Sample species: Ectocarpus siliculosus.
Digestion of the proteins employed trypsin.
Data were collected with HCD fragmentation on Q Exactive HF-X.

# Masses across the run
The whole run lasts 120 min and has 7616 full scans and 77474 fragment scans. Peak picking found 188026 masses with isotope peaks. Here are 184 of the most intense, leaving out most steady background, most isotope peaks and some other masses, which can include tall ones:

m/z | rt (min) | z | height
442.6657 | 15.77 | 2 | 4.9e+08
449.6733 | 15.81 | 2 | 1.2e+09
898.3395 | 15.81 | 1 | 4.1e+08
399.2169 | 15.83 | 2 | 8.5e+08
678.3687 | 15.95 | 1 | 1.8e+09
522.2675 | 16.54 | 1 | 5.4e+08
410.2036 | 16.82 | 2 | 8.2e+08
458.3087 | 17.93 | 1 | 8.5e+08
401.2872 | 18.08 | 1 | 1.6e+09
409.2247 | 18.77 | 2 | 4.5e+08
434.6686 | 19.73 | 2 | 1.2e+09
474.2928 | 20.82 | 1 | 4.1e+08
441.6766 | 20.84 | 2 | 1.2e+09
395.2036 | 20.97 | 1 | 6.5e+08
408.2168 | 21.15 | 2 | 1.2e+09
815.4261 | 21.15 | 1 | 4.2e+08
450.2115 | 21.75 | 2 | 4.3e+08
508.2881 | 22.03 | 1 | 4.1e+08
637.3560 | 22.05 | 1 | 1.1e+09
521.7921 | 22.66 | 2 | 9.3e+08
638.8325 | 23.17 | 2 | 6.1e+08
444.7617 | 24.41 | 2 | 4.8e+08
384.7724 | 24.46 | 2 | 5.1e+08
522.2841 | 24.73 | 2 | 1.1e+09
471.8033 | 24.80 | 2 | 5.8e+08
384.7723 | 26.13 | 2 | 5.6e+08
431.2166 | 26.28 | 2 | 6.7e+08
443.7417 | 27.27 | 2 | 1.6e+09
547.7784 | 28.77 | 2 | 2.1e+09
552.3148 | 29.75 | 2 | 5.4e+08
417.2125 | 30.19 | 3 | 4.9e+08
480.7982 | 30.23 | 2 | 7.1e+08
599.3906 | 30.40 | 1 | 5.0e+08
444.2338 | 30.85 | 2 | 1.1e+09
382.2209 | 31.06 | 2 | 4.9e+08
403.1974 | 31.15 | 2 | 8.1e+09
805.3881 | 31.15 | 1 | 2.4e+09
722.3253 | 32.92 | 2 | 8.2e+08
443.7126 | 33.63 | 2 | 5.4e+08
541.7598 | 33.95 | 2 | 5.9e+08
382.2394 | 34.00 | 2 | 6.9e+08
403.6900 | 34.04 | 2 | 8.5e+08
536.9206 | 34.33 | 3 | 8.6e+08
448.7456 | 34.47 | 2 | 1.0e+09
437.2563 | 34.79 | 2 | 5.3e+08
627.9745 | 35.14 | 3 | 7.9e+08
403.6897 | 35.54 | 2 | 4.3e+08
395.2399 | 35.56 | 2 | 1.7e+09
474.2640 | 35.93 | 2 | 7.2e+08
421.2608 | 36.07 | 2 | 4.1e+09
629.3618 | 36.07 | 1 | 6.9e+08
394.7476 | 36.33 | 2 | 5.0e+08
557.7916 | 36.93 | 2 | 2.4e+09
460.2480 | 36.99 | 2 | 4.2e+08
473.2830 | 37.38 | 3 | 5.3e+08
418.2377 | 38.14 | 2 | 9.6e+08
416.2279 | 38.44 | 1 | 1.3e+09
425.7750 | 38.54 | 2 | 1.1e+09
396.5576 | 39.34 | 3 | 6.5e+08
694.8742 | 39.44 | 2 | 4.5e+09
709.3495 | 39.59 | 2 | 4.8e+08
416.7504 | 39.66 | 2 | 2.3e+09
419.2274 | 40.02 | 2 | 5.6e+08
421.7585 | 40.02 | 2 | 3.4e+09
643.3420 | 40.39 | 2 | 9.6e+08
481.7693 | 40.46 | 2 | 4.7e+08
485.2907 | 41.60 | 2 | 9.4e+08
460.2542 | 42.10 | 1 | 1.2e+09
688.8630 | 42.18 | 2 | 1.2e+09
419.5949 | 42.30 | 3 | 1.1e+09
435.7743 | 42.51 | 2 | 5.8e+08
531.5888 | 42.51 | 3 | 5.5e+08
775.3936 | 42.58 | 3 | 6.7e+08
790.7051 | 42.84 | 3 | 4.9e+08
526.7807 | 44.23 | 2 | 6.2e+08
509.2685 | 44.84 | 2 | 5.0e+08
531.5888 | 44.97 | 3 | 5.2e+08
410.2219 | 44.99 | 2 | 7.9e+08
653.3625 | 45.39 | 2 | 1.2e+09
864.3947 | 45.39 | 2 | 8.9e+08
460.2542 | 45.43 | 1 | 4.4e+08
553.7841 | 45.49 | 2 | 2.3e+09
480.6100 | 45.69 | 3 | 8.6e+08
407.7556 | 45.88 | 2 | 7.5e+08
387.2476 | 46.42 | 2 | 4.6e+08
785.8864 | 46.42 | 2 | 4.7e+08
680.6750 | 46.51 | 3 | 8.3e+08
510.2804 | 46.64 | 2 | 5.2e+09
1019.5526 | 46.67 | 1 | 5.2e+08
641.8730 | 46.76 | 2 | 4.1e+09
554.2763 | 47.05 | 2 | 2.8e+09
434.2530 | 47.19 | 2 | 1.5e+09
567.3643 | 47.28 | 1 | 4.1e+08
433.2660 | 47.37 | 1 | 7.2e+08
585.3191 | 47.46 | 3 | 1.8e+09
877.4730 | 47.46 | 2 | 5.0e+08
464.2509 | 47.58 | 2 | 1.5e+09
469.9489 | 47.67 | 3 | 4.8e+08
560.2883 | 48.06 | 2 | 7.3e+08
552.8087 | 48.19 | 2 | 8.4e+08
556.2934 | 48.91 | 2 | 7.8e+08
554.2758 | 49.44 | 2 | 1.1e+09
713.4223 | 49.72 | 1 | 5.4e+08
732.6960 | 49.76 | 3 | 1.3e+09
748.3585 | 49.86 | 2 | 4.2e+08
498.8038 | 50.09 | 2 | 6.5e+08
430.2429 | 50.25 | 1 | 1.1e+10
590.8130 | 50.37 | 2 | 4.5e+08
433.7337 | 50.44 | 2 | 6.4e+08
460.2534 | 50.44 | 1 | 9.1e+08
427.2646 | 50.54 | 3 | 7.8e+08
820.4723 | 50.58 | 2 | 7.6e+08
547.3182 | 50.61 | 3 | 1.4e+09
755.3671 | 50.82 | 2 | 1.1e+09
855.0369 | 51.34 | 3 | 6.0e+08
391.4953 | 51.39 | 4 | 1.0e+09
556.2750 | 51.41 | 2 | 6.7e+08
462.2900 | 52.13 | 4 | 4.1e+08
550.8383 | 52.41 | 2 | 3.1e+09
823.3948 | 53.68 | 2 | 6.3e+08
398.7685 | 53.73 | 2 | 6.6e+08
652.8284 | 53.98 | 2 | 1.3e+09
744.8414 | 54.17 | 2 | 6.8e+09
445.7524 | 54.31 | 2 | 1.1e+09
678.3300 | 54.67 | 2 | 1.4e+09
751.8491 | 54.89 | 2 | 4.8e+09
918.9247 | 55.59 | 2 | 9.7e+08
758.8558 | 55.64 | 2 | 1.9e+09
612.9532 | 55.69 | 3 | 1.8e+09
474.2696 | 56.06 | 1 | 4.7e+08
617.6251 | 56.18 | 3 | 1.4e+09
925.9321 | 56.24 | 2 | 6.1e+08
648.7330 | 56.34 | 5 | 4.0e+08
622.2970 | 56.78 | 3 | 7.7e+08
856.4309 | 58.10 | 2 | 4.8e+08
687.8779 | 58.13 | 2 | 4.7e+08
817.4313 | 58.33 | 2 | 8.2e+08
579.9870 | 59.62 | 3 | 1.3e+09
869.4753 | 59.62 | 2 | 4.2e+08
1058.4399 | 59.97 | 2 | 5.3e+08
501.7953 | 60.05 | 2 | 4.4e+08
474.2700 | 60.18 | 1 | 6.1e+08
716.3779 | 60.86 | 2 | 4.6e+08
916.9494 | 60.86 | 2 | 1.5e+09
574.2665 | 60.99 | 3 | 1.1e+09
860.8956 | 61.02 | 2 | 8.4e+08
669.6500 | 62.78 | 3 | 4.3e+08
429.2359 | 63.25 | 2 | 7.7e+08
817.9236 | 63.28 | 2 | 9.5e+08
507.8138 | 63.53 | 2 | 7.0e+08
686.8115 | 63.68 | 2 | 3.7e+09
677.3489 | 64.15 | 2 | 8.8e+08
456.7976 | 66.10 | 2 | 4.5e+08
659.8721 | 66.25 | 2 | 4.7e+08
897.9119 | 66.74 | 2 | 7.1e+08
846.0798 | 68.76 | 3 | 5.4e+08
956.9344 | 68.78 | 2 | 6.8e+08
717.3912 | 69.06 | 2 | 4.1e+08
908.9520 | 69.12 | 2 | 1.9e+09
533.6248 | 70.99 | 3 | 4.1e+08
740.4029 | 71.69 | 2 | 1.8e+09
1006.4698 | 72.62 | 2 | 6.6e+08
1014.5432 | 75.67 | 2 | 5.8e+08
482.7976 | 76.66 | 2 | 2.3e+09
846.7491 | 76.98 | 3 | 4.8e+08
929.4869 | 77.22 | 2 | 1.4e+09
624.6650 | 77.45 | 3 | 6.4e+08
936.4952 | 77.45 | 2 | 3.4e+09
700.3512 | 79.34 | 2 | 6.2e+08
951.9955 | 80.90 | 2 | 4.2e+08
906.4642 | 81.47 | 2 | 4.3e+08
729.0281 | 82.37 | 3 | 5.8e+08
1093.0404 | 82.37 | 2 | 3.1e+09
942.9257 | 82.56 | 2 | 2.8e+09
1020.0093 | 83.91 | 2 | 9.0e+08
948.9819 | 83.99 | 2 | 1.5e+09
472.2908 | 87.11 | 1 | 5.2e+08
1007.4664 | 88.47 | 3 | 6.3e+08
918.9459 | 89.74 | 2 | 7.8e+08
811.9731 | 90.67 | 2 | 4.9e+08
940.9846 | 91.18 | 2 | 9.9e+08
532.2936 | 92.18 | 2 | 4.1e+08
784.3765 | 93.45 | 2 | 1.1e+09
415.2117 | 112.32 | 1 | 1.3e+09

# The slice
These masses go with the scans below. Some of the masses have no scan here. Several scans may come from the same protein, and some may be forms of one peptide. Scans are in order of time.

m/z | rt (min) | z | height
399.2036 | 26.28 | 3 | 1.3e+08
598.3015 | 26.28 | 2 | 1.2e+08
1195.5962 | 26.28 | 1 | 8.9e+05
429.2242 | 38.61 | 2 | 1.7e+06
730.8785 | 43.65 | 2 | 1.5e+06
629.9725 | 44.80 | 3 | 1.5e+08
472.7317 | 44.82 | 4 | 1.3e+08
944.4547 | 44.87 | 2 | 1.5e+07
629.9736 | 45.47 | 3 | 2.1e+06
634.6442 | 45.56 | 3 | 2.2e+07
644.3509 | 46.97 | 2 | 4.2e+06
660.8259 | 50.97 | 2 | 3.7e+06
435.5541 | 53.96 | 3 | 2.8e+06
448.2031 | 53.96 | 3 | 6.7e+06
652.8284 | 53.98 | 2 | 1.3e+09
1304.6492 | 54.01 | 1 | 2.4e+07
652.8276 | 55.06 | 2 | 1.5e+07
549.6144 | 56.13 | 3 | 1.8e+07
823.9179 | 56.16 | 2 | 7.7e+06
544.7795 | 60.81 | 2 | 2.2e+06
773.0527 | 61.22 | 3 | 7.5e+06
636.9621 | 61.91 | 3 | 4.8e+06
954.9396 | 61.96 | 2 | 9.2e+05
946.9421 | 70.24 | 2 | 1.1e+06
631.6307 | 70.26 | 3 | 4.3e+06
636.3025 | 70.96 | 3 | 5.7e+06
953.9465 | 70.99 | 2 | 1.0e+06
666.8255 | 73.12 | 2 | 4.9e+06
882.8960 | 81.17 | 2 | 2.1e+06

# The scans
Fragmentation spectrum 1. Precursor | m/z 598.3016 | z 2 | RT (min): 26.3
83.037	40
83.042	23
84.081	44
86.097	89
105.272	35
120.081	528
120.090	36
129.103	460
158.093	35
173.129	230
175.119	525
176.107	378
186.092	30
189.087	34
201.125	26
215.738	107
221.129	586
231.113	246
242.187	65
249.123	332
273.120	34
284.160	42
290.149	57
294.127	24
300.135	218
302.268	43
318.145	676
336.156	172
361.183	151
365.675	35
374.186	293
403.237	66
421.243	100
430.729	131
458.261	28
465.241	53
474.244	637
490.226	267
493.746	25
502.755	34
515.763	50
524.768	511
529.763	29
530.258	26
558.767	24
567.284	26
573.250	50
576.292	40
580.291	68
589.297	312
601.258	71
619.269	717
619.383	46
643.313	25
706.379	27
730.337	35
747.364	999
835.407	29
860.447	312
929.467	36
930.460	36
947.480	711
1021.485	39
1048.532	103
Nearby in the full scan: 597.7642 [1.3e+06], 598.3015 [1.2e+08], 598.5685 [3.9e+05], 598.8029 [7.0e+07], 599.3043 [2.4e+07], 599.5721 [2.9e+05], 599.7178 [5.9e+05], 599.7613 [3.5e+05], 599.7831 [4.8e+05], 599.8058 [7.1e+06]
Peak labels: 84.081 imm. K-17 | 86.097 imm. L/I | 120.081 imm. F | 158.093 y_1-17 | 173.129 internal-SI-28 | 175.119 y_1 | 189.087 internal-TS | 201.125 internal-SI | 221.129 a_2 | 231.113 b_2-18 | 242.187 internal-IK | 249.123 b_2 | 273.120 y_2-17 | 290.149 y_2 | 318.145 b_3-18 | 336.156 b_3 | 361.183 y_3 | 365.675 y_6-17^2 | 374.186 y_6^2 | 430.729 y_7^2 | 458.261 internal-SIKE | 465.241 y_8-18^2 | 474.244 y_8^2 | 490.226 y_4 | 515.763 y_9-18^2 | 524.768 y_9^2 | 589.297 parent-18^2 | 601.258 y_5-18 | 619.269 y_5 | 706.379 b_6 | 730.337 y_6-17 | 747.364 y_6 | 860.447 y_7 | 929.467 y_8-18 | 930.460 y_8-17 | 947.480 y_8 | 1021.485 b_9 | 1048.532 y_9
Peptide: FTSIKEEADR
Confidence: very strong, 99%
Protein: Adhesin domain-containing protein (Esi_0024_0144, D8LJ91)

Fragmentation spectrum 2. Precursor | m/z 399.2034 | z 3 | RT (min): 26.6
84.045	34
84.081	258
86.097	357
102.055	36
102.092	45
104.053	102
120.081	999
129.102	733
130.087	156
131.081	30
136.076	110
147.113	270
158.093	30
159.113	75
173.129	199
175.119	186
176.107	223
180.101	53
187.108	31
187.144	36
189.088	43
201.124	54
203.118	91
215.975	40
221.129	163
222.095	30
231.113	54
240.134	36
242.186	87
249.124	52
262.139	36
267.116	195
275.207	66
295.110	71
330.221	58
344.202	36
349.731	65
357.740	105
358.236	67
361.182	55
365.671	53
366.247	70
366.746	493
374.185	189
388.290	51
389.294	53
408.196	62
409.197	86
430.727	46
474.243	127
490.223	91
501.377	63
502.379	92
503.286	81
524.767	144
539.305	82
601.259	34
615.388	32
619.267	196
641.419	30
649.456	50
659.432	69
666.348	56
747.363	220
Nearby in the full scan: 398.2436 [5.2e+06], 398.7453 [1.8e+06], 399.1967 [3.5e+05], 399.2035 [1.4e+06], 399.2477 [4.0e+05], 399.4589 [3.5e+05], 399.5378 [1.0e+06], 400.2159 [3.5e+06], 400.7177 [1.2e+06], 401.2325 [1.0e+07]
The same neutral mass as scan 1, in a different charge state and at about the same time. The peaks in common include that scan's y_3, y_4, y_5, y_6, y_6^2, y_7^2, y_8^2 and y_9^2.
Peak labels: 84.045 imm. E-18 | 84.081 imm. K-17 | 86.097 imm. L/I | 102.055 imm. E | 120.081 imm. F | 158.093 y_1-17 | 175.119 y_1 | 221.129 a_2 | 231.113 b_2-18 | 249.124 b_2 | 361.182 y_3 | 365.671 y_6-17^2 | 374.185 y_6^2 | 430.727 y_7^2 | 474.243 y_8^2 | 490.223 y_4 | 524.767 y_9^2 | 601.259 y_5-18 | 619.267 y_5 | 747.363 y_6
Peptide: FTSIKEEADR
Confidence: very strong, 99%
Protein: Adhesin domain-containing protein (Esi_0024_0144, D8LJ91)

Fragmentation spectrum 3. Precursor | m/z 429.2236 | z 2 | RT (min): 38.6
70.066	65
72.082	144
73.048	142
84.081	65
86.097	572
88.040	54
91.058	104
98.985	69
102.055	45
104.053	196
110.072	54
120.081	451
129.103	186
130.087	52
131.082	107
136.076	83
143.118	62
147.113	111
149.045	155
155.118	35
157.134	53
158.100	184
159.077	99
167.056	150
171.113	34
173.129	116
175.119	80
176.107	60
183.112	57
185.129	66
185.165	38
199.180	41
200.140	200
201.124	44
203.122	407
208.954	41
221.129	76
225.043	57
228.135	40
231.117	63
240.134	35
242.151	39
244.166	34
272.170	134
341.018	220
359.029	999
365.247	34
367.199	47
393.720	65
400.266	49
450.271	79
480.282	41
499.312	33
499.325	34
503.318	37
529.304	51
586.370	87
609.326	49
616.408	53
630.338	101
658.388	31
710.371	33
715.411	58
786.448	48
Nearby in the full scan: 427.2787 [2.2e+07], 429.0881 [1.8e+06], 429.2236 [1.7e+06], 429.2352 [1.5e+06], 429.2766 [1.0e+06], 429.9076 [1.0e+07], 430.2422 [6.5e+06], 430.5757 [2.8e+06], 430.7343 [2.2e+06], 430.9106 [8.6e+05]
Peak labels: 84.081 imm. K-17 | 86.097 imm. L/I | 102.055 imm. E | 120.081 imm. F | 129.103 y_1-18 | 130.087 y_1-17 | 136.076 imm. Y | 147.113 y_1 | 221.129 a_2 | 231.117 b_2-18 | 367.199 y_3 | 480.282 y_4 | 609.326 y_5 | 710.371 y_6
Peptide: FTELGYK
Confidence: very strong, 99%
Protein: Uncharacterized protein (Esi_0109_0039, D7FHL7)
Likely co-fragmented peptide: MVSALAESVKPR (3+), giving 175.119 y_1 | 272.170 y_2 | 400.266 y_3 | 586.370 y_5 | 715.411 y_6 | 786.448 y_7

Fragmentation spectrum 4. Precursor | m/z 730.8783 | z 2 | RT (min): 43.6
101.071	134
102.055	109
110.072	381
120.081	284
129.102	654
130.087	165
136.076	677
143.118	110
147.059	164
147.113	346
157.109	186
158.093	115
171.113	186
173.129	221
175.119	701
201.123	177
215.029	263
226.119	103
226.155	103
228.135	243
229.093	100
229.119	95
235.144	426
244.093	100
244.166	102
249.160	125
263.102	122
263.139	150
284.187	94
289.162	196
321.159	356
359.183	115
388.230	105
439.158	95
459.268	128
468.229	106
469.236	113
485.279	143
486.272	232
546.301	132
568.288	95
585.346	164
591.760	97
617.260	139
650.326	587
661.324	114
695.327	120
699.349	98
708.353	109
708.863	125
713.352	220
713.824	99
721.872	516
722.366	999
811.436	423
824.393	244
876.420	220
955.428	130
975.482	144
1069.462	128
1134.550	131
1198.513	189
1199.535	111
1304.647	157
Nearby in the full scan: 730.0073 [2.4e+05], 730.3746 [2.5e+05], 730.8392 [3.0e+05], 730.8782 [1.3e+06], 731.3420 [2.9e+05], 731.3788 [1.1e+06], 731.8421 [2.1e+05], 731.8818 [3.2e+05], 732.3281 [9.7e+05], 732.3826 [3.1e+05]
Peak labels: 102.055 imm. E | 120.081 imm. F | 157.109 y_1-18 | 158.093 y_1-17 | 175.119 y_1 | 469.236 b_4-17 | 486.272 b_4 | 585.346 b_5 | 650.326 y_6 | 721.872 parent-18^2 | 722.366 parent-17^2 | 811.436 b_7 | 876.420 y_8 | 975.482 y_9 | 1304.647 y_12
Peptide: RTVEVPEPSFGSR
Confidence: moderate, 80%
Protein: Adhesin domain-containing protein (Esi_0024_0144, D8LJ91), if the peptide is right

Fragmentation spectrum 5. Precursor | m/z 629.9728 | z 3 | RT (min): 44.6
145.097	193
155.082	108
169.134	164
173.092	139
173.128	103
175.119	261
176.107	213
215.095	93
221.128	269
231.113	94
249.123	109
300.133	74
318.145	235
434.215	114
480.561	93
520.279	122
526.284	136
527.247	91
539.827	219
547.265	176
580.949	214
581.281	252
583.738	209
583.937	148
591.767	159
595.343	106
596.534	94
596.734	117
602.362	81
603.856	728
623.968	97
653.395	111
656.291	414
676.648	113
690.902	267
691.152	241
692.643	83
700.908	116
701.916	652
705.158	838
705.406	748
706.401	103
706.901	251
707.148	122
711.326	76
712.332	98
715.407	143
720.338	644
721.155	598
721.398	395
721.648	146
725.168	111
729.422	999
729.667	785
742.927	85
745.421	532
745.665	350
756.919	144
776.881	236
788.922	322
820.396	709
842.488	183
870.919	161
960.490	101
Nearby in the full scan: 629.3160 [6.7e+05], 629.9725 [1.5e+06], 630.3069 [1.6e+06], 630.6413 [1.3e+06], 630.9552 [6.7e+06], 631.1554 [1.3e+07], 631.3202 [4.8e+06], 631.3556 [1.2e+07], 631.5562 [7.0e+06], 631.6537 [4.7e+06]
Against scan 1, this peptide measures about 692.31 Da heavier. The peaks in common include that scan's b_2 and y_1. Shifted by that mass, divided by the ion's charge: that scan's y_6^2 to 720.338 (y_12^2 here), y_7^2 to 776.881 (y_13^2 here), y_8^2 to 820.396 (y_14^2 here), y_9^2 to 870.919 (y_15^2 here).
Peak labels: 175.119 y_1 | 221.128 a_2 | 231.113 b_2-18 | 249.123 b_2 | 318.145 b_3-18 | 434.215 y_7^2 | 527.247 y_9^2 | 547.265 y_14^3 | 580.949 y_15^3 | 581.281 y_15^3+i | 591.767 y_10^2 | 623.968 parent-18^3 | 656.291 y_11^2 | 711.326 y_6 | 720.338 y_12^2 | 776.881 y_13^2 | 820.396 y_14^2 | 870.919 y_15^2
Peptide: FTSIKEEADRFSAAC(+57.02)R
Confidence: very strong, 99%
Protein: Adhesin domain-containing protein (Esi_0024_0144, D8LJ91)

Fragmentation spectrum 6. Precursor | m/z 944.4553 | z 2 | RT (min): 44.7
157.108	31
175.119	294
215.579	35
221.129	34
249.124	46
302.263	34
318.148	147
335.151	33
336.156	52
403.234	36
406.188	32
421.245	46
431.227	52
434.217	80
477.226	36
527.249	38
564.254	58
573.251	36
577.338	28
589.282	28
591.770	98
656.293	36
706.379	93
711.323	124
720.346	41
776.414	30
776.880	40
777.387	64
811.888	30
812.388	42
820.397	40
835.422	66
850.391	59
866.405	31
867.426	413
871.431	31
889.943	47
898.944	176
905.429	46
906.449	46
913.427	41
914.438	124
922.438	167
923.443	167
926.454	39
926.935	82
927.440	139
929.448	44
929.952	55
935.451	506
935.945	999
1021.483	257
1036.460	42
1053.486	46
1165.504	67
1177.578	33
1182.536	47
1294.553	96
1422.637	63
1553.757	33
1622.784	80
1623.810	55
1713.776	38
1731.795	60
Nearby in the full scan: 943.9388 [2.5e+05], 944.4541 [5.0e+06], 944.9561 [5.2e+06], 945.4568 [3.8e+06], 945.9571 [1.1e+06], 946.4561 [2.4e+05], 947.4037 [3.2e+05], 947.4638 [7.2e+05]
Same neutral mass as scan 5, at another charge and at about the same time. The peaks in common include scan 5's y_1, y_6, y_9^2, y_10^2, y_11^2, y_12^2, y_13^2 and y_14^2.
Peak labels: 157.108 y_1-18 | 175.119 y_1 | 221.129 a_2 | 249.124 b_2 | 318.148 b_3-18 | 335.151 y_2 | 336.156 b_3 | 406.188 y_3 | 431.227 b_4-18 | 477.226 y_4 | 527.249 y_9^2 | 564.254 y_5 | 577.338 b_5 | 591.770 y_10^2 | 656.293 y_11^2 | 706.379 b_6 | 711.323 y_6 | 720.346 y_12^2 | 776.880 y_13^2 | 777.387 b_14^2 | 811.888 y_14-17^2 | 812.388 y_14-17^2+i | 820.397 y_14^2 | 835.422 b_7 | 850.391 y_7-17 | 867.426 y_7 | 906.449 b_8 | 935.451 parent-18^2 | 935.945 parent-17^2 | 1021.483 b_9 | 1036.460 y_9-17 | 1053.486 y_9 | 1165.504 y_10-17 | 1177.578 b_10 | 1182.536 y_10 | 1294.553 y_11-17 | 1422.637 y_12-17 | 1553.757 b_14 | 1622.784 y_14-17 | 1713.776 b_15
Peptide: FTSIKEEADRFSAAC(+57.02)R
Confidence: very strong, 99%
Protein: Adhesin domain-containing protein (Esi_0024_0144, D8LJ91)

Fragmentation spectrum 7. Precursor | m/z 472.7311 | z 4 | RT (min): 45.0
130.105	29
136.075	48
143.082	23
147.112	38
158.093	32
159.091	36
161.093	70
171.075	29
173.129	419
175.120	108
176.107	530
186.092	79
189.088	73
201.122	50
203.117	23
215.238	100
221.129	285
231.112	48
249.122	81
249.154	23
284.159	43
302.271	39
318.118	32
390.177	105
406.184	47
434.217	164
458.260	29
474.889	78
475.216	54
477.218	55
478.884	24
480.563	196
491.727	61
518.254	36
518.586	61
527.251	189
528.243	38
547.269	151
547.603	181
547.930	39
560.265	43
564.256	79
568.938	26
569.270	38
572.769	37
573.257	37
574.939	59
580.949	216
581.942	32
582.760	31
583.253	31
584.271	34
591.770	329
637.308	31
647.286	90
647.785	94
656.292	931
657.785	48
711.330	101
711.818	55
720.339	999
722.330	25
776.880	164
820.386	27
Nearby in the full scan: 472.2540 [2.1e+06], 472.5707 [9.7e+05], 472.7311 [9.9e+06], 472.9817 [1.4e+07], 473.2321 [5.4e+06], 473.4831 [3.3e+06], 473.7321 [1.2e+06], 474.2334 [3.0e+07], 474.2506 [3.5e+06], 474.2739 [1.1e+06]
Same neutral mass as scan 6, at another charge and at about the same time. Recurring here: scan 6's y_5, y_6, y_9^2, y_10^2, y_11^2, y_12^2, y_13^2 and y_14^2.
Peak labels: 143.082 internal-AA | 158.093 y_1-17 | 161.093 internal-TS-28 | 171.075 internal-TS-18 | 173.129 internal-SI-28 | 175.120 y_1 | 189.088 internal-TS | 201.122 internal-SI | 221.129 a_2 | 231.112 b_2-18 | 249.122 b_2 | 318.118 y_2-17 | 406.184 y_3 | 434.217 y_7^2 | 458.260 internal-SIKE | 477.218 y_4 | 480.563 y_12^3 | 491.727 y_8^2 | 518.254 y_13^3 | 518.586 b_14^3 | 527.251 y_9^2 | 547.269 y_14^3 | 547.603 y_14^3+i | 564.256 y_5 | 580.949 y_15^3 | 582.760 y_10-18^2 | 583.253 y_10-17^2 | 591.770 y_10^2 | 647.286 y_11-18^2 | 647.785 y_11-17^2 | 656.292 y_11^2 | 711.330 y_6 | 711.818 y_12-17^2 | 720.339 y_12^2 | 776.880 y_13^2 | 820.386 y_14^2
Peptide: FTSIKEEADRFSAAC(+57.02)R
Confidence: very strong, 99%
Protein: Adhesin domain-containing protein (Esi_0024_0144, D8LJ91)

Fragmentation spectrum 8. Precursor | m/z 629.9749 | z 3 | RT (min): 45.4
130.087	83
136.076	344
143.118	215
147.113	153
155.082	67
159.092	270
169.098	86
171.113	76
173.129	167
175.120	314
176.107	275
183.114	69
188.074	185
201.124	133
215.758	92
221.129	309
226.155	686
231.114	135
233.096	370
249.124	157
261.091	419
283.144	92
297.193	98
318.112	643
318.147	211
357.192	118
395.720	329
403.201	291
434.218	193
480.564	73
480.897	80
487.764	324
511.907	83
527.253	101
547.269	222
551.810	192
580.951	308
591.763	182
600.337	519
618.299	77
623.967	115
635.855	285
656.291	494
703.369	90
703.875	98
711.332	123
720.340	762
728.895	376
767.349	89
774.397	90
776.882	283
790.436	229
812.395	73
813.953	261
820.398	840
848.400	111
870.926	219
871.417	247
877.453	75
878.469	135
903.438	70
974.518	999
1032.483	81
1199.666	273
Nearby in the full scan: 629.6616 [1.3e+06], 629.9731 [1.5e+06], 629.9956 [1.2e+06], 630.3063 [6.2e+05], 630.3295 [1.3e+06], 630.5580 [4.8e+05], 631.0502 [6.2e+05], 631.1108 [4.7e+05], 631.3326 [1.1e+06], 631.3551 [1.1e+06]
The same precursor as scan 5. The peaks in common include scan 5's y_9^2, y_11^2, y_12^2, y_13^2, y_14^2, y_14^3, y_15^2 and y_15^3.
Peak labels: 175.120 y_1 | 221.129 a_2 | 231.114 b_2-18 | 249.124 b_2 | 318.147 b_3-18 | 434.218 y_7^2 | 527.253 y_9^2 | 547.269 y_14^3 | 580.951 y_15^3 | 623.967 parent-18^3 | 656.291 y_11^2 | 711.332 y_6 | 720.340 y_12^2 | 776.882 y_13^2 | 820.398 y_14^2 | 848.400 b_15-18^2 | 870.926 y_15^2
Peptide: FTSIKEEADRFSAAC(+57.02)R
Confidence: very strong, 99%
Protein: Adhesin domain-containing protein (Esi_0024_0144, D8LJ91)

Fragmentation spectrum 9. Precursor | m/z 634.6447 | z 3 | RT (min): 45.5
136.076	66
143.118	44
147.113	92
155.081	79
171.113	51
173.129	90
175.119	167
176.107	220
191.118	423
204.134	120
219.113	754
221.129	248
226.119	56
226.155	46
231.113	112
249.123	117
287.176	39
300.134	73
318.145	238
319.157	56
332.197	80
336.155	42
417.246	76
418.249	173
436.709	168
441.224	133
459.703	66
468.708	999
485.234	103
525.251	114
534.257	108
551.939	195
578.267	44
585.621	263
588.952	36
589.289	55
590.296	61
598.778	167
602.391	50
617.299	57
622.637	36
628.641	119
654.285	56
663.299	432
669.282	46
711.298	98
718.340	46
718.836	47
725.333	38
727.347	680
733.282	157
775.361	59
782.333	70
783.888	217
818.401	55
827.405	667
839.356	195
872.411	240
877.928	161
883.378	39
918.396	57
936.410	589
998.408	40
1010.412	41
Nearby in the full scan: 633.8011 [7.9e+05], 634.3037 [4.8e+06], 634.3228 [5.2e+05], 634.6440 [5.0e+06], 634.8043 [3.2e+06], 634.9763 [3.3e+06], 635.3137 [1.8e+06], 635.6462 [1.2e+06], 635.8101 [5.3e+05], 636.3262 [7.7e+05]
Relative to scan 8, the neutral mass is about 14.01 Da heavier. The peaks in common include scan 8's b_2 and y_1. Shifted by that mass, divided by the ion's charge: scan 8's y_6 to 725.333, y_7^2 to 441.224, y_9^2 to 534.257, y_11^2 to 663.299, y_12^2 to 727.347.
Peak labels: 175.119 y_1 | 221.129 a_2 | 231.113 b_2-18 | 249.123 b_2 | 318.145 b_3-18 | 336.155 b_3 | 441.224 y_7^2 | 525.251 y_9-18^2 | 534.257 y_9^2 | 551.939 y_14^3 | 578.267 y_5 | 585.621 y_15^3 | 598.778 y_10^2 | 628.641 parent-18^3 | 663.299 y_11^2 | 718.340 y_12-18^2 | 718.836 y_12-17^2 | 725.333 y_6 | 727.347 y_12^2 | 783.888 y_13^2 | 827.405 y_14^2 | 877.928 y_15^2
Peptide: FTSIKEEADRFSAAC(+71.04)R
Confidence: moderate, 70%
Protein: Adhesin domain-containing protein (Esi_0024_0144, D8LJ91), if the peptide is right

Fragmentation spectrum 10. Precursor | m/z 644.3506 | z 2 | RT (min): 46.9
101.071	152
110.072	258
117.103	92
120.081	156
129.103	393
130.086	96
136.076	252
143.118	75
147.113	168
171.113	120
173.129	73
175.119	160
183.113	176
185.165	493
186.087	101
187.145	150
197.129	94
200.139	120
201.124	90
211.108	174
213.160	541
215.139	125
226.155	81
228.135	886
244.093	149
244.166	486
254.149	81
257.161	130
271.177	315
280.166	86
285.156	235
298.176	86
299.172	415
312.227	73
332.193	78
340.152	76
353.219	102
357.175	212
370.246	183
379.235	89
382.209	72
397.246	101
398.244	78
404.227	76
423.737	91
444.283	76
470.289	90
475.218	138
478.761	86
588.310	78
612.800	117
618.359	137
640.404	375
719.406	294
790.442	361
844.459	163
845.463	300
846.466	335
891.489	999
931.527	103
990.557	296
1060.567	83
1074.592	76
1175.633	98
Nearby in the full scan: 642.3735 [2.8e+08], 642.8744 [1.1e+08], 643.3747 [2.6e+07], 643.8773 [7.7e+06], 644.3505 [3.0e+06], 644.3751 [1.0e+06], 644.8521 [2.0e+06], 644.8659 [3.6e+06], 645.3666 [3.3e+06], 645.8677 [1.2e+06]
Peak labels: 101.071 imm. Q | 129.103 y_1-18 | 130.086 y_1-17 | 136.076 imm. Y | 147.113 y_1 | 200.139 a_2 | 211.108 b_2-17 | 226.155 y_2-18 | 228.135 b_2 | 244.166 y_2 | 280.166 internal-PVT-18 | 298.176 internal-PVT | 340.152 b_3-17 | 357.175 b_3 | 397.246 internal-PVTV | 444.283 y_4 | 640.404 y_6 | 931.527 y_8 | 1060.567 y_9
Peptide: LNEYQPVTVPK
Confidence: very strong, 99%
Protein: Uncharacterized protein (Esi_0109_0039, D7FHL7)
Likely co-fragmented peptide: LGGAVTATTLTGAR (2+), giving 171.113 b_2 | 175.119 y_1 | 299.172 b_4 | 404.227 y_4 | 618.359 y_6 | 719.406 y_7 | 790.442 y_8 | 891.489 y_9 | 990.557 y_10 | 1175.633 y_13

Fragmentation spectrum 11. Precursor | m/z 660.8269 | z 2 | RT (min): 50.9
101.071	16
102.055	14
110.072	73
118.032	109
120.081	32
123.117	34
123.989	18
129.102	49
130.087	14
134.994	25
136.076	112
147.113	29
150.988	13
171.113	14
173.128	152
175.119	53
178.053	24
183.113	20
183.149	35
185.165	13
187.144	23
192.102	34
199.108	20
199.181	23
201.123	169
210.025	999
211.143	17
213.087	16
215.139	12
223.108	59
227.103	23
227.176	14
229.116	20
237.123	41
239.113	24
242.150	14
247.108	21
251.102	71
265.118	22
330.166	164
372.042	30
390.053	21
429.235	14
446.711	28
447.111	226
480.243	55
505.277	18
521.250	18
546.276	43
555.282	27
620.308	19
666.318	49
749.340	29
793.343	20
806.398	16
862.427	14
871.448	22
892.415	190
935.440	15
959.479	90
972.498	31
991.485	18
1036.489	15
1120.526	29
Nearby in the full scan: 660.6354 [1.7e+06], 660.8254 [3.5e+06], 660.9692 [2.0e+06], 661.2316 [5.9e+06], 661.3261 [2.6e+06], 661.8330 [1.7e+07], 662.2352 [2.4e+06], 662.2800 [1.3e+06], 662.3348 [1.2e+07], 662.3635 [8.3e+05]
Peak labels: 102.055 imm. E | 120.081 imm. F | 173.128 a_2 | 175.119 y_1 | 183.113 b_2-18 | 201.123 b_2 | 330.166 b_3 | 429.235 b_4 | 446.711 y_8^2 | 666.318 y_6 | 892.415 y_8 | 991.485 y_9 | 1120.526 y_10
Peptide: TVEVPEP(+15.99)SFGSR
Confidence: very weak, 35%
Protein: Adhesin domain-containing protein (Esi_0024_0144, D8LJ91), if the peptide is right

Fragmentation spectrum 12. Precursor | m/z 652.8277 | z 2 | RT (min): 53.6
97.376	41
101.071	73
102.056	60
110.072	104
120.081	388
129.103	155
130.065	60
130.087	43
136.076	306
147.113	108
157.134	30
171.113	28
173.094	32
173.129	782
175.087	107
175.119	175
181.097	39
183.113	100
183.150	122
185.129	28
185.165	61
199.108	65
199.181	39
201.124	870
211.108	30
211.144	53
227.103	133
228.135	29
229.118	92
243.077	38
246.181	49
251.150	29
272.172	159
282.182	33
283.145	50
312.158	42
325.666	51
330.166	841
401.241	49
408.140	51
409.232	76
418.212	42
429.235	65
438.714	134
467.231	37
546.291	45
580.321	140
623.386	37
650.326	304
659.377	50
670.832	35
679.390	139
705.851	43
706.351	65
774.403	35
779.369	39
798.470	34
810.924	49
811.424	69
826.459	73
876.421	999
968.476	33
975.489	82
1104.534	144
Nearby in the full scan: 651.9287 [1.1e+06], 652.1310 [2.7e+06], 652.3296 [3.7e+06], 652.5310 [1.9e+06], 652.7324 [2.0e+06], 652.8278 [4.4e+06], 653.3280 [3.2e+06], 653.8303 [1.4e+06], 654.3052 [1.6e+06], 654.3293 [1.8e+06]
Peak labels: 102.056 imm. E | 120.081 imm. F | 173.129 a_2 | 175.119 y_1 | 183.113 b_2-18 | 199.108 internal-PE-28 | 201.124 b_2 | 211.108 internal-VE-18 | 227.103 internal-PE | 229.118 internal-VE | 312.158 b_3-18 | 325.666 y_6^2 | 330.166 b_3 | 401.241 a_4 | 429.235 b_4 | 438.714 y_8^2 | 650.326 y_6 | 779.369 y_7 | 876.421 y_8 | 968.476 b_9-18 | 975.489 y_9 | 1104.534 y_10
Peptide: TVEVPEPSFGSR
Confidence: very strong, 99%
Protein: Adhesin domain-containing protein (Esi_0024_0144, D8LJ91)

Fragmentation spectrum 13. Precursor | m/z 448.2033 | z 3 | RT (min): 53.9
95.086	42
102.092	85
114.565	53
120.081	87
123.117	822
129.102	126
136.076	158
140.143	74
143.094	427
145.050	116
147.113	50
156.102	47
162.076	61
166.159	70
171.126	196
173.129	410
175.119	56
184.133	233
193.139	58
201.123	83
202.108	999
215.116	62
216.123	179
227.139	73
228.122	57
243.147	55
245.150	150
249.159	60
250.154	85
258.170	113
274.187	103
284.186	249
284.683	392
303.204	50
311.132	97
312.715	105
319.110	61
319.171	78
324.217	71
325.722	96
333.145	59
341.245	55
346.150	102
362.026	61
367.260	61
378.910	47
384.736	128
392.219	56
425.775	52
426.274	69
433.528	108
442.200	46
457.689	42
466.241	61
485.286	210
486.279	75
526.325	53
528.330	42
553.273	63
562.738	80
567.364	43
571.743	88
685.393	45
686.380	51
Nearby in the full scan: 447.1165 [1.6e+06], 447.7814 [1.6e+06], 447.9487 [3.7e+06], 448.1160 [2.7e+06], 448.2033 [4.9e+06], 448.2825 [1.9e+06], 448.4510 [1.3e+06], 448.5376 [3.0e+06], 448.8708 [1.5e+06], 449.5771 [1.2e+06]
Peak labels: 120.081 imm. F | 173.129 a_2 | 175.119 y_1 | 201.123 b_2 | 319.171 y_3 | 442.200 parent-18^3 | 457.689 y_8^2 | 466.241 y_4 | 553.273 y_5 | 562.738 y_10-18^2 | 571.743 y_10^2
Peptide: TVEVPEPSFGSR + a calcium ion in place of two protons (+37.947 Da) (site open)
Confidence: weak, 40%
Protein: Adhesin domain-containing protein (Esi_0024_0144, D8LJ91), if the peptide is right

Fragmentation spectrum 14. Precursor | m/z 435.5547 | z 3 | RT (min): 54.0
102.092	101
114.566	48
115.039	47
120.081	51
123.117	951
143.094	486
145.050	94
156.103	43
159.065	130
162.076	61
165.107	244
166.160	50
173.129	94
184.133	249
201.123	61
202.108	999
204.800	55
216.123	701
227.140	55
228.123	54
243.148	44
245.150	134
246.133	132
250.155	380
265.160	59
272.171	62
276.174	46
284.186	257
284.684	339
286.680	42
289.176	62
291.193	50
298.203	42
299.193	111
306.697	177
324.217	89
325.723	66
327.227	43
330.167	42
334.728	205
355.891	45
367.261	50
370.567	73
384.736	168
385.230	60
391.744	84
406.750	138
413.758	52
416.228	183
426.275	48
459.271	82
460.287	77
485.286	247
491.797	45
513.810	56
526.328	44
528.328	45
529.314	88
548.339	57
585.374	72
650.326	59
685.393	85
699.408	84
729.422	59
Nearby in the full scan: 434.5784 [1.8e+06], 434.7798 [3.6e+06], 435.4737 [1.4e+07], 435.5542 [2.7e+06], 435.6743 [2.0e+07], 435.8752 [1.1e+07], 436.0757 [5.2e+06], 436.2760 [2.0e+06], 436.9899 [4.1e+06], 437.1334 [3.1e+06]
Same neutral mass as scan 12, at another charge and at about the same time. Recurring here: scan 12's b_2, b_3 and y_6.
Peak labels: 120.081 imm. F | 173.129 a_2 | 201.123 b_2 | 330.167 b_3 | 650.326 y_6
Peptide: TVEVPEPSFGSR
Confidence: strong, 90%
Protein: Adhesin domain-containing protein (Esi_0024_0144, D8LJ91)

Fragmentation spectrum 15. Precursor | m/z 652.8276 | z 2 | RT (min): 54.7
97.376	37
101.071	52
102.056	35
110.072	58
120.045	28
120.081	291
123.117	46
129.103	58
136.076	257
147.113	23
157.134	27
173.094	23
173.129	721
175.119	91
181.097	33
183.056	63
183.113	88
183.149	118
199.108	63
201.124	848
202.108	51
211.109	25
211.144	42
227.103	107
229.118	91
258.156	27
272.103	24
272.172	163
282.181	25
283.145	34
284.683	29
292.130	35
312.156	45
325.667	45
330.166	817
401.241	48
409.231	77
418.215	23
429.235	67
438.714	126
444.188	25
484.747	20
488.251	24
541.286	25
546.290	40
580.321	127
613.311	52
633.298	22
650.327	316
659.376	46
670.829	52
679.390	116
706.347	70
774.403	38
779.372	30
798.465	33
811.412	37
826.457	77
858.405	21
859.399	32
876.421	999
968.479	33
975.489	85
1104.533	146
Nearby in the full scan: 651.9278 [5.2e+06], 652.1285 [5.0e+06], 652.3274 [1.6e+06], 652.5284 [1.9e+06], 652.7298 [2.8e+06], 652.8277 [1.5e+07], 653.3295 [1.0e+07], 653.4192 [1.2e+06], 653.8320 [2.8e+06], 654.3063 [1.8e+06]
The same precursor as scan 12. The peaks in common include scan 12's y_1, y_6, y_6^2, y_7, y_8, y_8^2, y_9 and y_10.
Peak labels: 102.056 imm. E | 120.081 imm. F | 173.129 a_2 | 175.119 y_1 | 183.113 b_2-18 | 199.108 internal-PE-28 | 201.124 b_2 | 211.109 internal-VE-18 | 227.103 internal-PE | 229.118 internal-VE | 292.130 internal-SFG | 312.156 b_3-18 | 325.667 y_6^2 | 330.166 b_3 | 401.241 a_4 | 429.235 b_4 | 438.714 y_8^2 | 488.251 y_9^2 | 633.298 y_6-17 | 650.327 y_6 | 779.372 y_7 | 858.405 y_8-18 | 859.399 y_8-17 | 876.421 y_8 | 968.479 b_9-18 | 975.489 y_9 | 1104.533 y_10
Peptide: TVEVPEPSFGSR
Confidence: very strong, 99%
Protein: Adhesin domain-containing protein (Esi_0024_0144, D8LJ91)

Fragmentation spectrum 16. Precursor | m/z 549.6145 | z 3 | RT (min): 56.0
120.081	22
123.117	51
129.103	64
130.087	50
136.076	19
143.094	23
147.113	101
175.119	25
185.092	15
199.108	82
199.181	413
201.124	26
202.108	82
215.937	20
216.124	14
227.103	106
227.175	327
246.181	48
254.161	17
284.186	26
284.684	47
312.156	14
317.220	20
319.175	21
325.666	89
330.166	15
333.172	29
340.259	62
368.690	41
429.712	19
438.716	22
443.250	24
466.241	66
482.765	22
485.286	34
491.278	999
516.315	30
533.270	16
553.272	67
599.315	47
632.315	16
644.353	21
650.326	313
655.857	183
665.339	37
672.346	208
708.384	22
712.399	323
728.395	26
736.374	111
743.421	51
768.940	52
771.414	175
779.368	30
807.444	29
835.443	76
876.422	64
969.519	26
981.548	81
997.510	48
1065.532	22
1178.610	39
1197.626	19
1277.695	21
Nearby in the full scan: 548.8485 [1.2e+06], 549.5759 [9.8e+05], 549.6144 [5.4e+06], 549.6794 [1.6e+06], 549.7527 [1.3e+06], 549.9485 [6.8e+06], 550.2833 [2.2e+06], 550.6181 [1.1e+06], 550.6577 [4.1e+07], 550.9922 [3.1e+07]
Compared with scan 12, the neutral mass is about 342.18 Da heavier. Recurring here: scan 12's y_1, y_6, y_6^2, y_7, y_8 and y_8^2. Moved by the same mass: that scan's b_3 to 672.346 (b_5 here), b_4 to 771.414 (b_6 here).
Peak labels: 120.081 imm. F | 175.119 y_1 | 312.156 internal-TVE-18 | 319.175 y_3 | 325.666 y_6^2 | 330.166 internal-TVE | 429.712 y_8-18^2 | 438.716 y_8^2 | 466.241 y_4 | 553.272 y_5 | 632.315 y_6-18 | 644.353 a_5 | 650.326 y_6 | 672.346 b_5 | 743.421 a_6 | 771.414 b_6 | 779.368 y_7 | 876.422 y_8 | 969.519 a_8 | 997.510 b_8
Peptide: WRTVEVPEPSFGSR
Confidence: very strong, 99%
Protein: Adhesin domain-containing protein (Esi_0024_0144, D8LJ91)

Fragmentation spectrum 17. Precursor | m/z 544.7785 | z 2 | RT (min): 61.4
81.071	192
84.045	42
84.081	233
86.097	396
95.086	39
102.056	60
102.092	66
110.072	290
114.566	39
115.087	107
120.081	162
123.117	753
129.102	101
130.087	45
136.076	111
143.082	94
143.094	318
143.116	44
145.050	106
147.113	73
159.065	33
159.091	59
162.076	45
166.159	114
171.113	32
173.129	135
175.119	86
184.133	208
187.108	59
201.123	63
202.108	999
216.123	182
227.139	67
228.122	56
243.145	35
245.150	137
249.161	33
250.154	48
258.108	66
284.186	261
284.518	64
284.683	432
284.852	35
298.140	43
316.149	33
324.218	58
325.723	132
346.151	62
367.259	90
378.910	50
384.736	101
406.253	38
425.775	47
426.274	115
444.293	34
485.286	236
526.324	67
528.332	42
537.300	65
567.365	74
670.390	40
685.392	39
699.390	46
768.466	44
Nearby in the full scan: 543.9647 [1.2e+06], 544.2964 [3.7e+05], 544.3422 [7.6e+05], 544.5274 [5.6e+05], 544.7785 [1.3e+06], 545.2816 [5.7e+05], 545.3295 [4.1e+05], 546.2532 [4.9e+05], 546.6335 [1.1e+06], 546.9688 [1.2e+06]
Peak labels: none
Peptide: unidentified

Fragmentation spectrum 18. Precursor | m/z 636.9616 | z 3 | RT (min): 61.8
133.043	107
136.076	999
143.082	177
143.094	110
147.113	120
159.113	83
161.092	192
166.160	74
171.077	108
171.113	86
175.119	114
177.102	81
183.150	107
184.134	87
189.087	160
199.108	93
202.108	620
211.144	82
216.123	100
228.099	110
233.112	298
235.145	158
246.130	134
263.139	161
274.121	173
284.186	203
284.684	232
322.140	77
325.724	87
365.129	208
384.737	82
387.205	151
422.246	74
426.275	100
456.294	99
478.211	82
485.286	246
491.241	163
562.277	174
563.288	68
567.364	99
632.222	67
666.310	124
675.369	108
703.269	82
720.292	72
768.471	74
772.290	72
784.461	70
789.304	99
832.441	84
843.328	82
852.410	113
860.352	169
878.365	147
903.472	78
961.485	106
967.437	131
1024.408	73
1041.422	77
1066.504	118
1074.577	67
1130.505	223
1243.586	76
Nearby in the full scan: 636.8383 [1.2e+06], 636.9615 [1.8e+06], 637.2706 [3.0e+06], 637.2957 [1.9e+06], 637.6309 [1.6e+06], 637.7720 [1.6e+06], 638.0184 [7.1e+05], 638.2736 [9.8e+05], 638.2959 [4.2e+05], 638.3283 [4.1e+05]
Peak labels: 133.043 imm. C(cam) | 136.076 imm. Y | 147.113 y_1 | 161.092 a_2 | 171.077 b_2-18 | 189.087 b_2 | 228.099 b_3-18 | 365.129 internal-GFC(+57.02) | 387.205 internal-C(+57.02)LI | 422.246 y_3 | 478.211 internal-GFC(+57.02)L | 666.310 y_5 | 852.410 y_7 | 967.437 y_8 | 1066.504 y_9-64 | 1130.505 y_9 | 1243.586 b_11
Peptide: STGFC(+57.02)LIYDSVEDM(+15.99)KK
Confidence: strong, 90%
Protein: 40S ribosomal protein S24 (Esi_0002_0192, D7FQ68)

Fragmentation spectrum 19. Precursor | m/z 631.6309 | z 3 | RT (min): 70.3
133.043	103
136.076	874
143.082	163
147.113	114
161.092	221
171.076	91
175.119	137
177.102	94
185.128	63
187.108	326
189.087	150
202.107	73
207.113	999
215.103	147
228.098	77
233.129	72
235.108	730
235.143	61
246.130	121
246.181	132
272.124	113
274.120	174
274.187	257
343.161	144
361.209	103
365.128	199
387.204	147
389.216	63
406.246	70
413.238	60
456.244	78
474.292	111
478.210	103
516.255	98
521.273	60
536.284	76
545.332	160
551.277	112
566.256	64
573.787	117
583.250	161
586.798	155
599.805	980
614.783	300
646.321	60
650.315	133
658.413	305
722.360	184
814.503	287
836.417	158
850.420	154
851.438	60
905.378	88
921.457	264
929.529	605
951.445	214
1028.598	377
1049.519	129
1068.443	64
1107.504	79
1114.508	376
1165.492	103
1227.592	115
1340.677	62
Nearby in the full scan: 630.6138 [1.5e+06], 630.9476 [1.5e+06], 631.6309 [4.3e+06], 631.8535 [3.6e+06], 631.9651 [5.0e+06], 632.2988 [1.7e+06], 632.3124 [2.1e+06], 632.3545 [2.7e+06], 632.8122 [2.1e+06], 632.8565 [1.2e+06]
Compared with scan 18, the neutral mass is about 15.99 Da lighter. Shared peaks include that scan's b_2 and y_1. Shifted by that mass: scan 18's y_3 to 406.246, y_5 to 650.315, y_7 to 836.417, y_8 to 951.445, y_9 to 1114.508.
Peak labels: 133.043 imm. C(cam) | 136.076 imm. Y | 147.113 y_1 | 161.092 a_2 | 171.076 b_2-18 | 189.087 b_2 | 228.098 b_3-18 | 365.128 internal-GFC(+57.02) | 387.204 internal-C(+57.02)LI | 406.246 y_3 | 478.210 internal-GFC(+57.02)L | 521.273 y_4 | 650.315 y_5 | 836.417 y_7 | 951.445 y_8 | 1114.508 y_9 | 1227.592 y_10 | 1340.677 y_11
Peptide: STGFC(+57.02)LIYDSVEDMKK
Confidence: very strong, 99%
Protein: 40S ribosomal protein S24 (Esi_0002_0192, D7FQ68)
Likely co-fragmented peptide: AYVDGVLALDVK (2+), giving 235.108 b_2 | 246.181 y_2 | 361.209 y_3 | 474.292 y_4 | 545.332 y_5 | 658.413 y_6 | 814.503 y_8 | 929.529 y_9 | 1028.598 y_10

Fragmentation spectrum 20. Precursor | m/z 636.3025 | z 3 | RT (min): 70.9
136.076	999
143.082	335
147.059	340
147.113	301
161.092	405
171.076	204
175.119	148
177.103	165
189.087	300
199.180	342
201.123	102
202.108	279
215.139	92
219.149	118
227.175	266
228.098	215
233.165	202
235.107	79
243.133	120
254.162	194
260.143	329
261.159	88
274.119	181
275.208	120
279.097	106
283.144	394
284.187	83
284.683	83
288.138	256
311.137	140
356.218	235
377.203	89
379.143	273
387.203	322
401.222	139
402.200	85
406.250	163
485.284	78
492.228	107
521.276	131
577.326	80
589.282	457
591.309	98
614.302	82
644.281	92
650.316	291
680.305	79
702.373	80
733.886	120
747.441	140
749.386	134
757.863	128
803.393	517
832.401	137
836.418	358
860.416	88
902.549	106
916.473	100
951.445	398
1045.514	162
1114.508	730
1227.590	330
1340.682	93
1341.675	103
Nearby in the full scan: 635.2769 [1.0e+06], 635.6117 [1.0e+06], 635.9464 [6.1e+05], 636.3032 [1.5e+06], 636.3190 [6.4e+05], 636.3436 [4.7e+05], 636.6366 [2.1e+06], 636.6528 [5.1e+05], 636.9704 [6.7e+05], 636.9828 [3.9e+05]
Against scan 19, this peptide measures about 14.01 Da heavier. Shared peaks include scan 19's y_3, y_4, y_5, y_7, y_8, y_9, y_10 and y_11.
Peak labels: 136.076 imm. Y | 147.113 y_1 | 161.092 a_2 | 171.076 b_2-18 | 189.087 b_2 | 199.180 internal-LI-28 | 227.175 internal-LI | 228.098 b_3-18 | 260.143 internal-MK | 275.208 y_2 | 279.097 internal-YD | 288.138 internal-C(+71.04)L | 379.143 internal-GFC(+71.04) | 401.222 internal-C(+71.04)LI | 406.250 y_3 | 492.228 internal-GFC(+71.04)L | 521.276 y_4 | 614.302 y_10^2 | 650.316 y_5 | 680.305 b_6 | 749.386 y_6 | 757.863 y_12^2 | 836.418 y_7 | 951.445 y_8 | 1114.508 y_9 | 1227.590 y_10 | 1340.682 y_11 | 1341.675 y_11+i
Peptide: STGFC(+71.04)LIYDSVEDMKK
Confidence: strong, 90%
Protein: 40S ribosomal protein S24 (Esi_0002_0192, D7FQ68)

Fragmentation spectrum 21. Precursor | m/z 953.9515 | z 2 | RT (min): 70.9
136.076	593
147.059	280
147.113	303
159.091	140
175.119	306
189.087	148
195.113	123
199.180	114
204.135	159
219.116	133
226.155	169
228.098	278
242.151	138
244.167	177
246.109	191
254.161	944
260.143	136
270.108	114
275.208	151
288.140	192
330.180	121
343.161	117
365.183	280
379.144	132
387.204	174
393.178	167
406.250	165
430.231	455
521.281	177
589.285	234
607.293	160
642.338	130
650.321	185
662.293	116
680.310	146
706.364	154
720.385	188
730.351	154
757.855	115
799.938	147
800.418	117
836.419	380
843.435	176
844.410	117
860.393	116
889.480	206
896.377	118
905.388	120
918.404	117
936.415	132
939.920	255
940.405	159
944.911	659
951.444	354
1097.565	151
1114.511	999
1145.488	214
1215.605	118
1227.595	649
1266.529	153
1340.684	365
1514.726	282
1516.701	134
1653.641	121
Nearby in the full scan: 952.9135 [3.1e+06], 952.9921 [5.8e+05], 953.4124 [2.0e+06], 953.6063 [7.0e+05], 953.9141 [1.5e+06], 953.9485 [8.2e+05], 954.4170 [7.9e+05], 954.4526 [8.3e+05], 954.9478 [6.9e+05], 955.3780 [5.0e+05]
The same neutral mass as scan 20, in a different charge state and at about the same time. The peaks in common include that scan's y_3, y_4, y_5, y_7, y_8, y_9, y_10 and y_11.
Peak labels: 136.076 imm. Y | 147.113 y_1 | 189.087 b_2 | 228.098 b_3-18 | 246.109 b_3 | 275.208 y_2 | 365.183 a_4 | 379.144 internal-GFC(+71.04) | 393.178 b_4 | 406.250 y_3 | 521.281 y_4 | 650.321 y_5 | 662.293 b_6-18 | 680.310 b_6 | 836.419 y_7 | 951.444 y_8 | 1114.511 y_9 | 1227.595 y_10 | 1340.684 y_11 | 1514.726 y_12
Peptide: STGFC(+71.04)LIYDSVEDMKK
Confidence: moderate, 75%
Protein: 40S ribosomal protein S24 (Esi_0002_0192, D7FQ68), if the peptide is right

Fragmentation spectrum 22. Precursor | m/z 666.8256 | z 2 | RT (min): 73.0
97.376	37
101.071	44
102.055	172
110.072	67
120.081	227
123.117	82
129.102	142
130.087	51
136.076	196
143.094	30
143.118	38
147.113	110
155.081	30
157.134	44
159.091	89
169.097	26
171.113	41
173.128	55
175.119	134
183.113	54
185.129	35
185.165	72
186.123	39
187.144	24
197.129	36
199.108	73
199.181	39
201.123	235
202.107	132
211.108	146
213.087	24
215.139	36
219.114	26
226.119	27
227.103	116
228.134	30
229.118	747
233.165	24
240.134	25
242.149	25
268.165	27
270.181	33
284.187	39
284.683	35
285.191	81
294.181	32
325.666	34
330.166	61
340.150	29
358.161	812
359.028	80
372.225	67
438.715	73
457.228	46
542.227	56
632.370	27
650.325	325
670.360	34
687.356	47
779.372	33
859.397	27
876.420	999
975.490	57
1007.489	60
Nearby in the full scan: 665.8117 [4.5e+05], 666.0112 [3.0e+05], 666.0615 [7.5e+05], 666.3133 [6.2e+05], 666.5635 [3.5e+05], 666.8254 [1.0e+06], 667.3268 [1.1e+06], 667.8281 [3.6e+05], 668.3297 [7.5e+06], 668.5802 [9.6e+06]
Against scan 14, this peptide measures about 27.99 Da heavier. Recurring here: scan 14's y_6. Moved by the same mass: scan 14's b_2 to 229.118, b_3 to 358.161.
Peak labels: 102.055 a_1 | 120.081 imm. F | 175.119 y_1 | 197.129 internal-VP | 199.108 internal-PE-28 | 201.123 a_2 | 211.108 b_2-18 | 227.103 internal-PE | 229.118 b_2 | 325.666 y_6^2 | 330.166 a_3 | 340.150 b_3-18 | 358.161 b_3 | 438.715 y_8^2 | 457.228 b_4 | 650.325 y_6 | 779.372 y_7 | 859.397 y_8-17 | 876.420 y_8 | 975.490 y_9
Peptide: (+27.99)-TVEVPEPSFGSR
Confidence: strong, 85%
Protein: Adhesin domain-containing protein (Esi_0024_0144, D8LJ91)

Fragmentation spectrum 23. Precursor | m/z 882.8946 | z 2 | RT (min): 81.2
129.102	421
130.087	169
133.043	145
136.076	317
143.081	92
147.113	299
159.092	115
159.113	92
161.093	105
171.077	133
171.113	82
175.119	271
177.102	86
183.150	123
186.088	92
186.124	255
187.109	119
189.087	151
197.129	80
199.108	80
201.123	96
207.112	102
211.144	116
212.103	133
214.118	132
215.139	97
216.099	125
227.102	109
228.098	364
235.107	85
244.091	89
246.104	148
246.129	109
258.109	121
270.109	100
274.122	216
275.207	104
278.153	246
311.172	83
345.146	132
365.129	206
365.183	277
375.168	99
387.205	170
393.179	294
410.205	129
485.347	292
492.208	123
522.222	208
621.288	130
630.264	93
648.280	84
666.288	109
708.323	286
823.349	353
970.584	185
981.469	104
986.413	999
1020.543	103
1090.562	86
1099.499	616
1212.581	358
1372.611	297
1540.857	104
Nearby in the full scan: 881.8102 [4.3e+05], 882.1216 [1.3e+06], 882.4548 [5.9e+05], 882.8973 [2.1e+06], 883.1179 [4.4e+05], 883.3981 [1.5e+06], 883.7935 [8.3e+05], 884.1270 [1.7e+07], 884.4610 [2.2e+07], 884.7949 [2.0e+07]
Against scan 19, this peptide measures about 128.10 Da lighter. The peaks in common include scan 19's b_2 and y_1. Moved by the same mass: scan 19's y_3 to 278.153 (y_2 here), y_5 to 522.222 (y_4 here), y_7 to 708.323 (y_6 here), y_8 to 823.349 (y_7 here), y_9 to 986.413 (y_8 here).
Peak labels: 129.102 y_1-18 | 130.087 y_1-17 | 133.043 imm. C(cam) | 136.076 imm. Y | 147.113 y_1 | 159.113 internal-SV-28 | 161.093 a_2 | 171.077 b_2-18 | 187.109 internal-SV | 189.087 b_2 | 228.098 b_3-18 | 246.129 internal-C(+57.02)L-28 | 274.122 internal-C(+57.02)L | 278.153 y_2 | 365.129 internal-GFC(+57.02) | 365.183 a_4 | 375.168 b_4-18 | 387.205 internal-C(+57.02)LI | 393.179 b_4 | 522.222 y_4 | 621.288 y_5 | 648.280 b_6-18 | 666.288 b_6 | 708.323 y_6 | 823.349 y_7 | 986.413 y_8 | 1099.499 y_9 | 1212.581 y_10 | 1372.611 b_12
Peptide: STGFC(+57.02)LIYDSVEDMK
Confidence: very strong, 99%
Protein: 40S ribosomal protein S24 (Esi_0002_0192, D7FQ68)

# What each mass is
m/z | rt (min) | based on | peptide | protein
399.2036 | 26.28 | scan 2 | FTSIKEEADR | Adhesin domain-containing protein (D8LJ91)
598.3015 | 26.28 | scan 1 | FTSIKEEADR | Adhesin domain-containing protein (D8LJ91)
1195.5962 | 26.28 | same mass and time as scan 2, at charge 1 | FTSIKEEADR | Adhesin domain-containing protein (D8LJ91)
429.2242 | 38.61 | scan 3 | FTELGYK | Uncharacterized protein (D7FHL7)
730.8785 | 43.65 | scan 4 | RTVEVPEPSFGSR (uncertain) | Adhesin domain-containing protein (D8LJ91), if the peptide is right
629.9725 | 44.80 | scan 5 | FTSIKEEADRFSAAC(+57.02)R | Adhesin domain-containing protein (D8LJ91)
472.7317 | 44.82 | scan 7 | FTSIKEEADRFSAAC(+57.02)R | Adhesin domain-containing protein (D8LJ91)
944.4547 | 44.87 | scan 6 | FTSIKEEADRFSAAC(+57.02)R | Adhesin domain-containing protein (D8LJ91)
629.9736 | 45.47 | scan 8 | FTSIKEEADRFSAAC(+57.02)R | Adhesin domain-containing protein (D8LJ91)
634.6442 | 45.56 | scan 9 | FTSIKEEADRFSAAC(+71.04)R (uncertain) | Adhesin domain-containing protein (D8LJ91), if the peptide is right
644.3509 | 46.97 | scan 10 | LNEYQPVTVPK | Uncharacterized protein (D7FHL7)
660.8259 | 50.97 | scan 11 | TVEVPEP(+15.99)SFGSR (only a guess) | Adhesin domain-containing protein (D8LJ91), if the peptide is right
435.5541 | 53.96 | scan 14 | TVEVPEPSFGSR | Adhesin domain-containing protein (D8LJ91)
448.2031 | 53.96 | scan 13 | TVEVPEPSFGSR plus a calcium ion in place of two protons (+37.947 Da), site not determined (only a guess) | Adhesin domain-containing protein (D8LJ91), if the peptide is right
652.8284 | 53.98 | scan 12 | TVEVPEPSFGSR | Adhesin domain-containing protein (D8LJ91)
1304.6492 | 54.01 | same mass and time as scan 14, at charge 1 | TVEVPEPSFGSR | Adhesin domain-containing protein (D8LJ91)
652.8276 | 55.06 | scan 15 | TVEVPEPSFGSR | Adhesin domain-containing protein (D8LJ91)
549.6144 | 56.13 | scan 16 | WRTVEVPEPSFGSR | Adhesin domain-containing protein (D8LJ91)
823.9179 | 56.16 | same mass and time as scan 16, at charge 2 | WRTVEVPEPSFGSR | Adhesin domain-containing protein (D8LJ91)
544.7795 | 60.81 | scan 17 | no label | -
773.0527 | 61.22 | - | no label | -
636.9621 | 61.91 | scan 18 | STGFC(+57.02)LIYDSVEDM(+15.99)KK | 40S ribosomal protein S24 (D7FQ68)
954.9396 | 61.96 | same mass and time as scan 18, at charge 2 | STGFC(+57.02)LIYDSVEDM(+15.99)KK | 40S ribosomal protein S24 (D7FQ68)
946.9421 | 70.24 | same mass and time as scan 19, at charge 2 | STGFC(+57.02)LIYDSVEDMKK | 40S ribosomal protein S24 (D7FQ68)
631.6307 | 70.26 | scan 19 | STGFC(+57.02)LIYDSVEDMKK | 40S ribosomal protein S24 (D7FQ68)
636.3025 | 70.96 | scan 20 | STGFC(+71.04)LIYDSVEDMKK | 40S ribosomal protein S24 (D7FQ68)
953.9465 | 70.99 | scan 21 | STGFC(+71.04)LIYDSVEDMKK (uncertain) | 40S ribosomal protein S24 (D7FQ68), if the peptide is right
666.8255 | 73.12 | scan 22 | (+27.99)-TVEVPEPSFGSR | Adhesin domain-containing protein (D8LJ91)
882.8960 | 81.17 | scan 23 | STGFC(+57.02)LIYDSVEDMK | 40S ribosomal protein S24 (D7FQ68)

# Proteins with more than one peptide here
- Scans 1, 2, 5, 6, 7, 8, 12, 14, 15, 16 and 22: 4 peptides of Adhesin domain-containing protein (Esi_0024_0144, D8LJ91). These scans cover residues 17-46 of its 292 residues. Scans 4, 9, 11 and 13 may belong here too.
- Scans 3 and 10: 2 peptides of Uncharacterized protein (Esi_0109_0039, D7FHL7). These scans cover residues 85-102 of its 282 residues.
- Scans 18, 19, 20 and 23: 2 peptides of 40S ribosomal protein S24 (Esi_0002_0192, D7FQ68). These scans cover residues 70-85 of its 135 residues. Scan 21 may belong here too.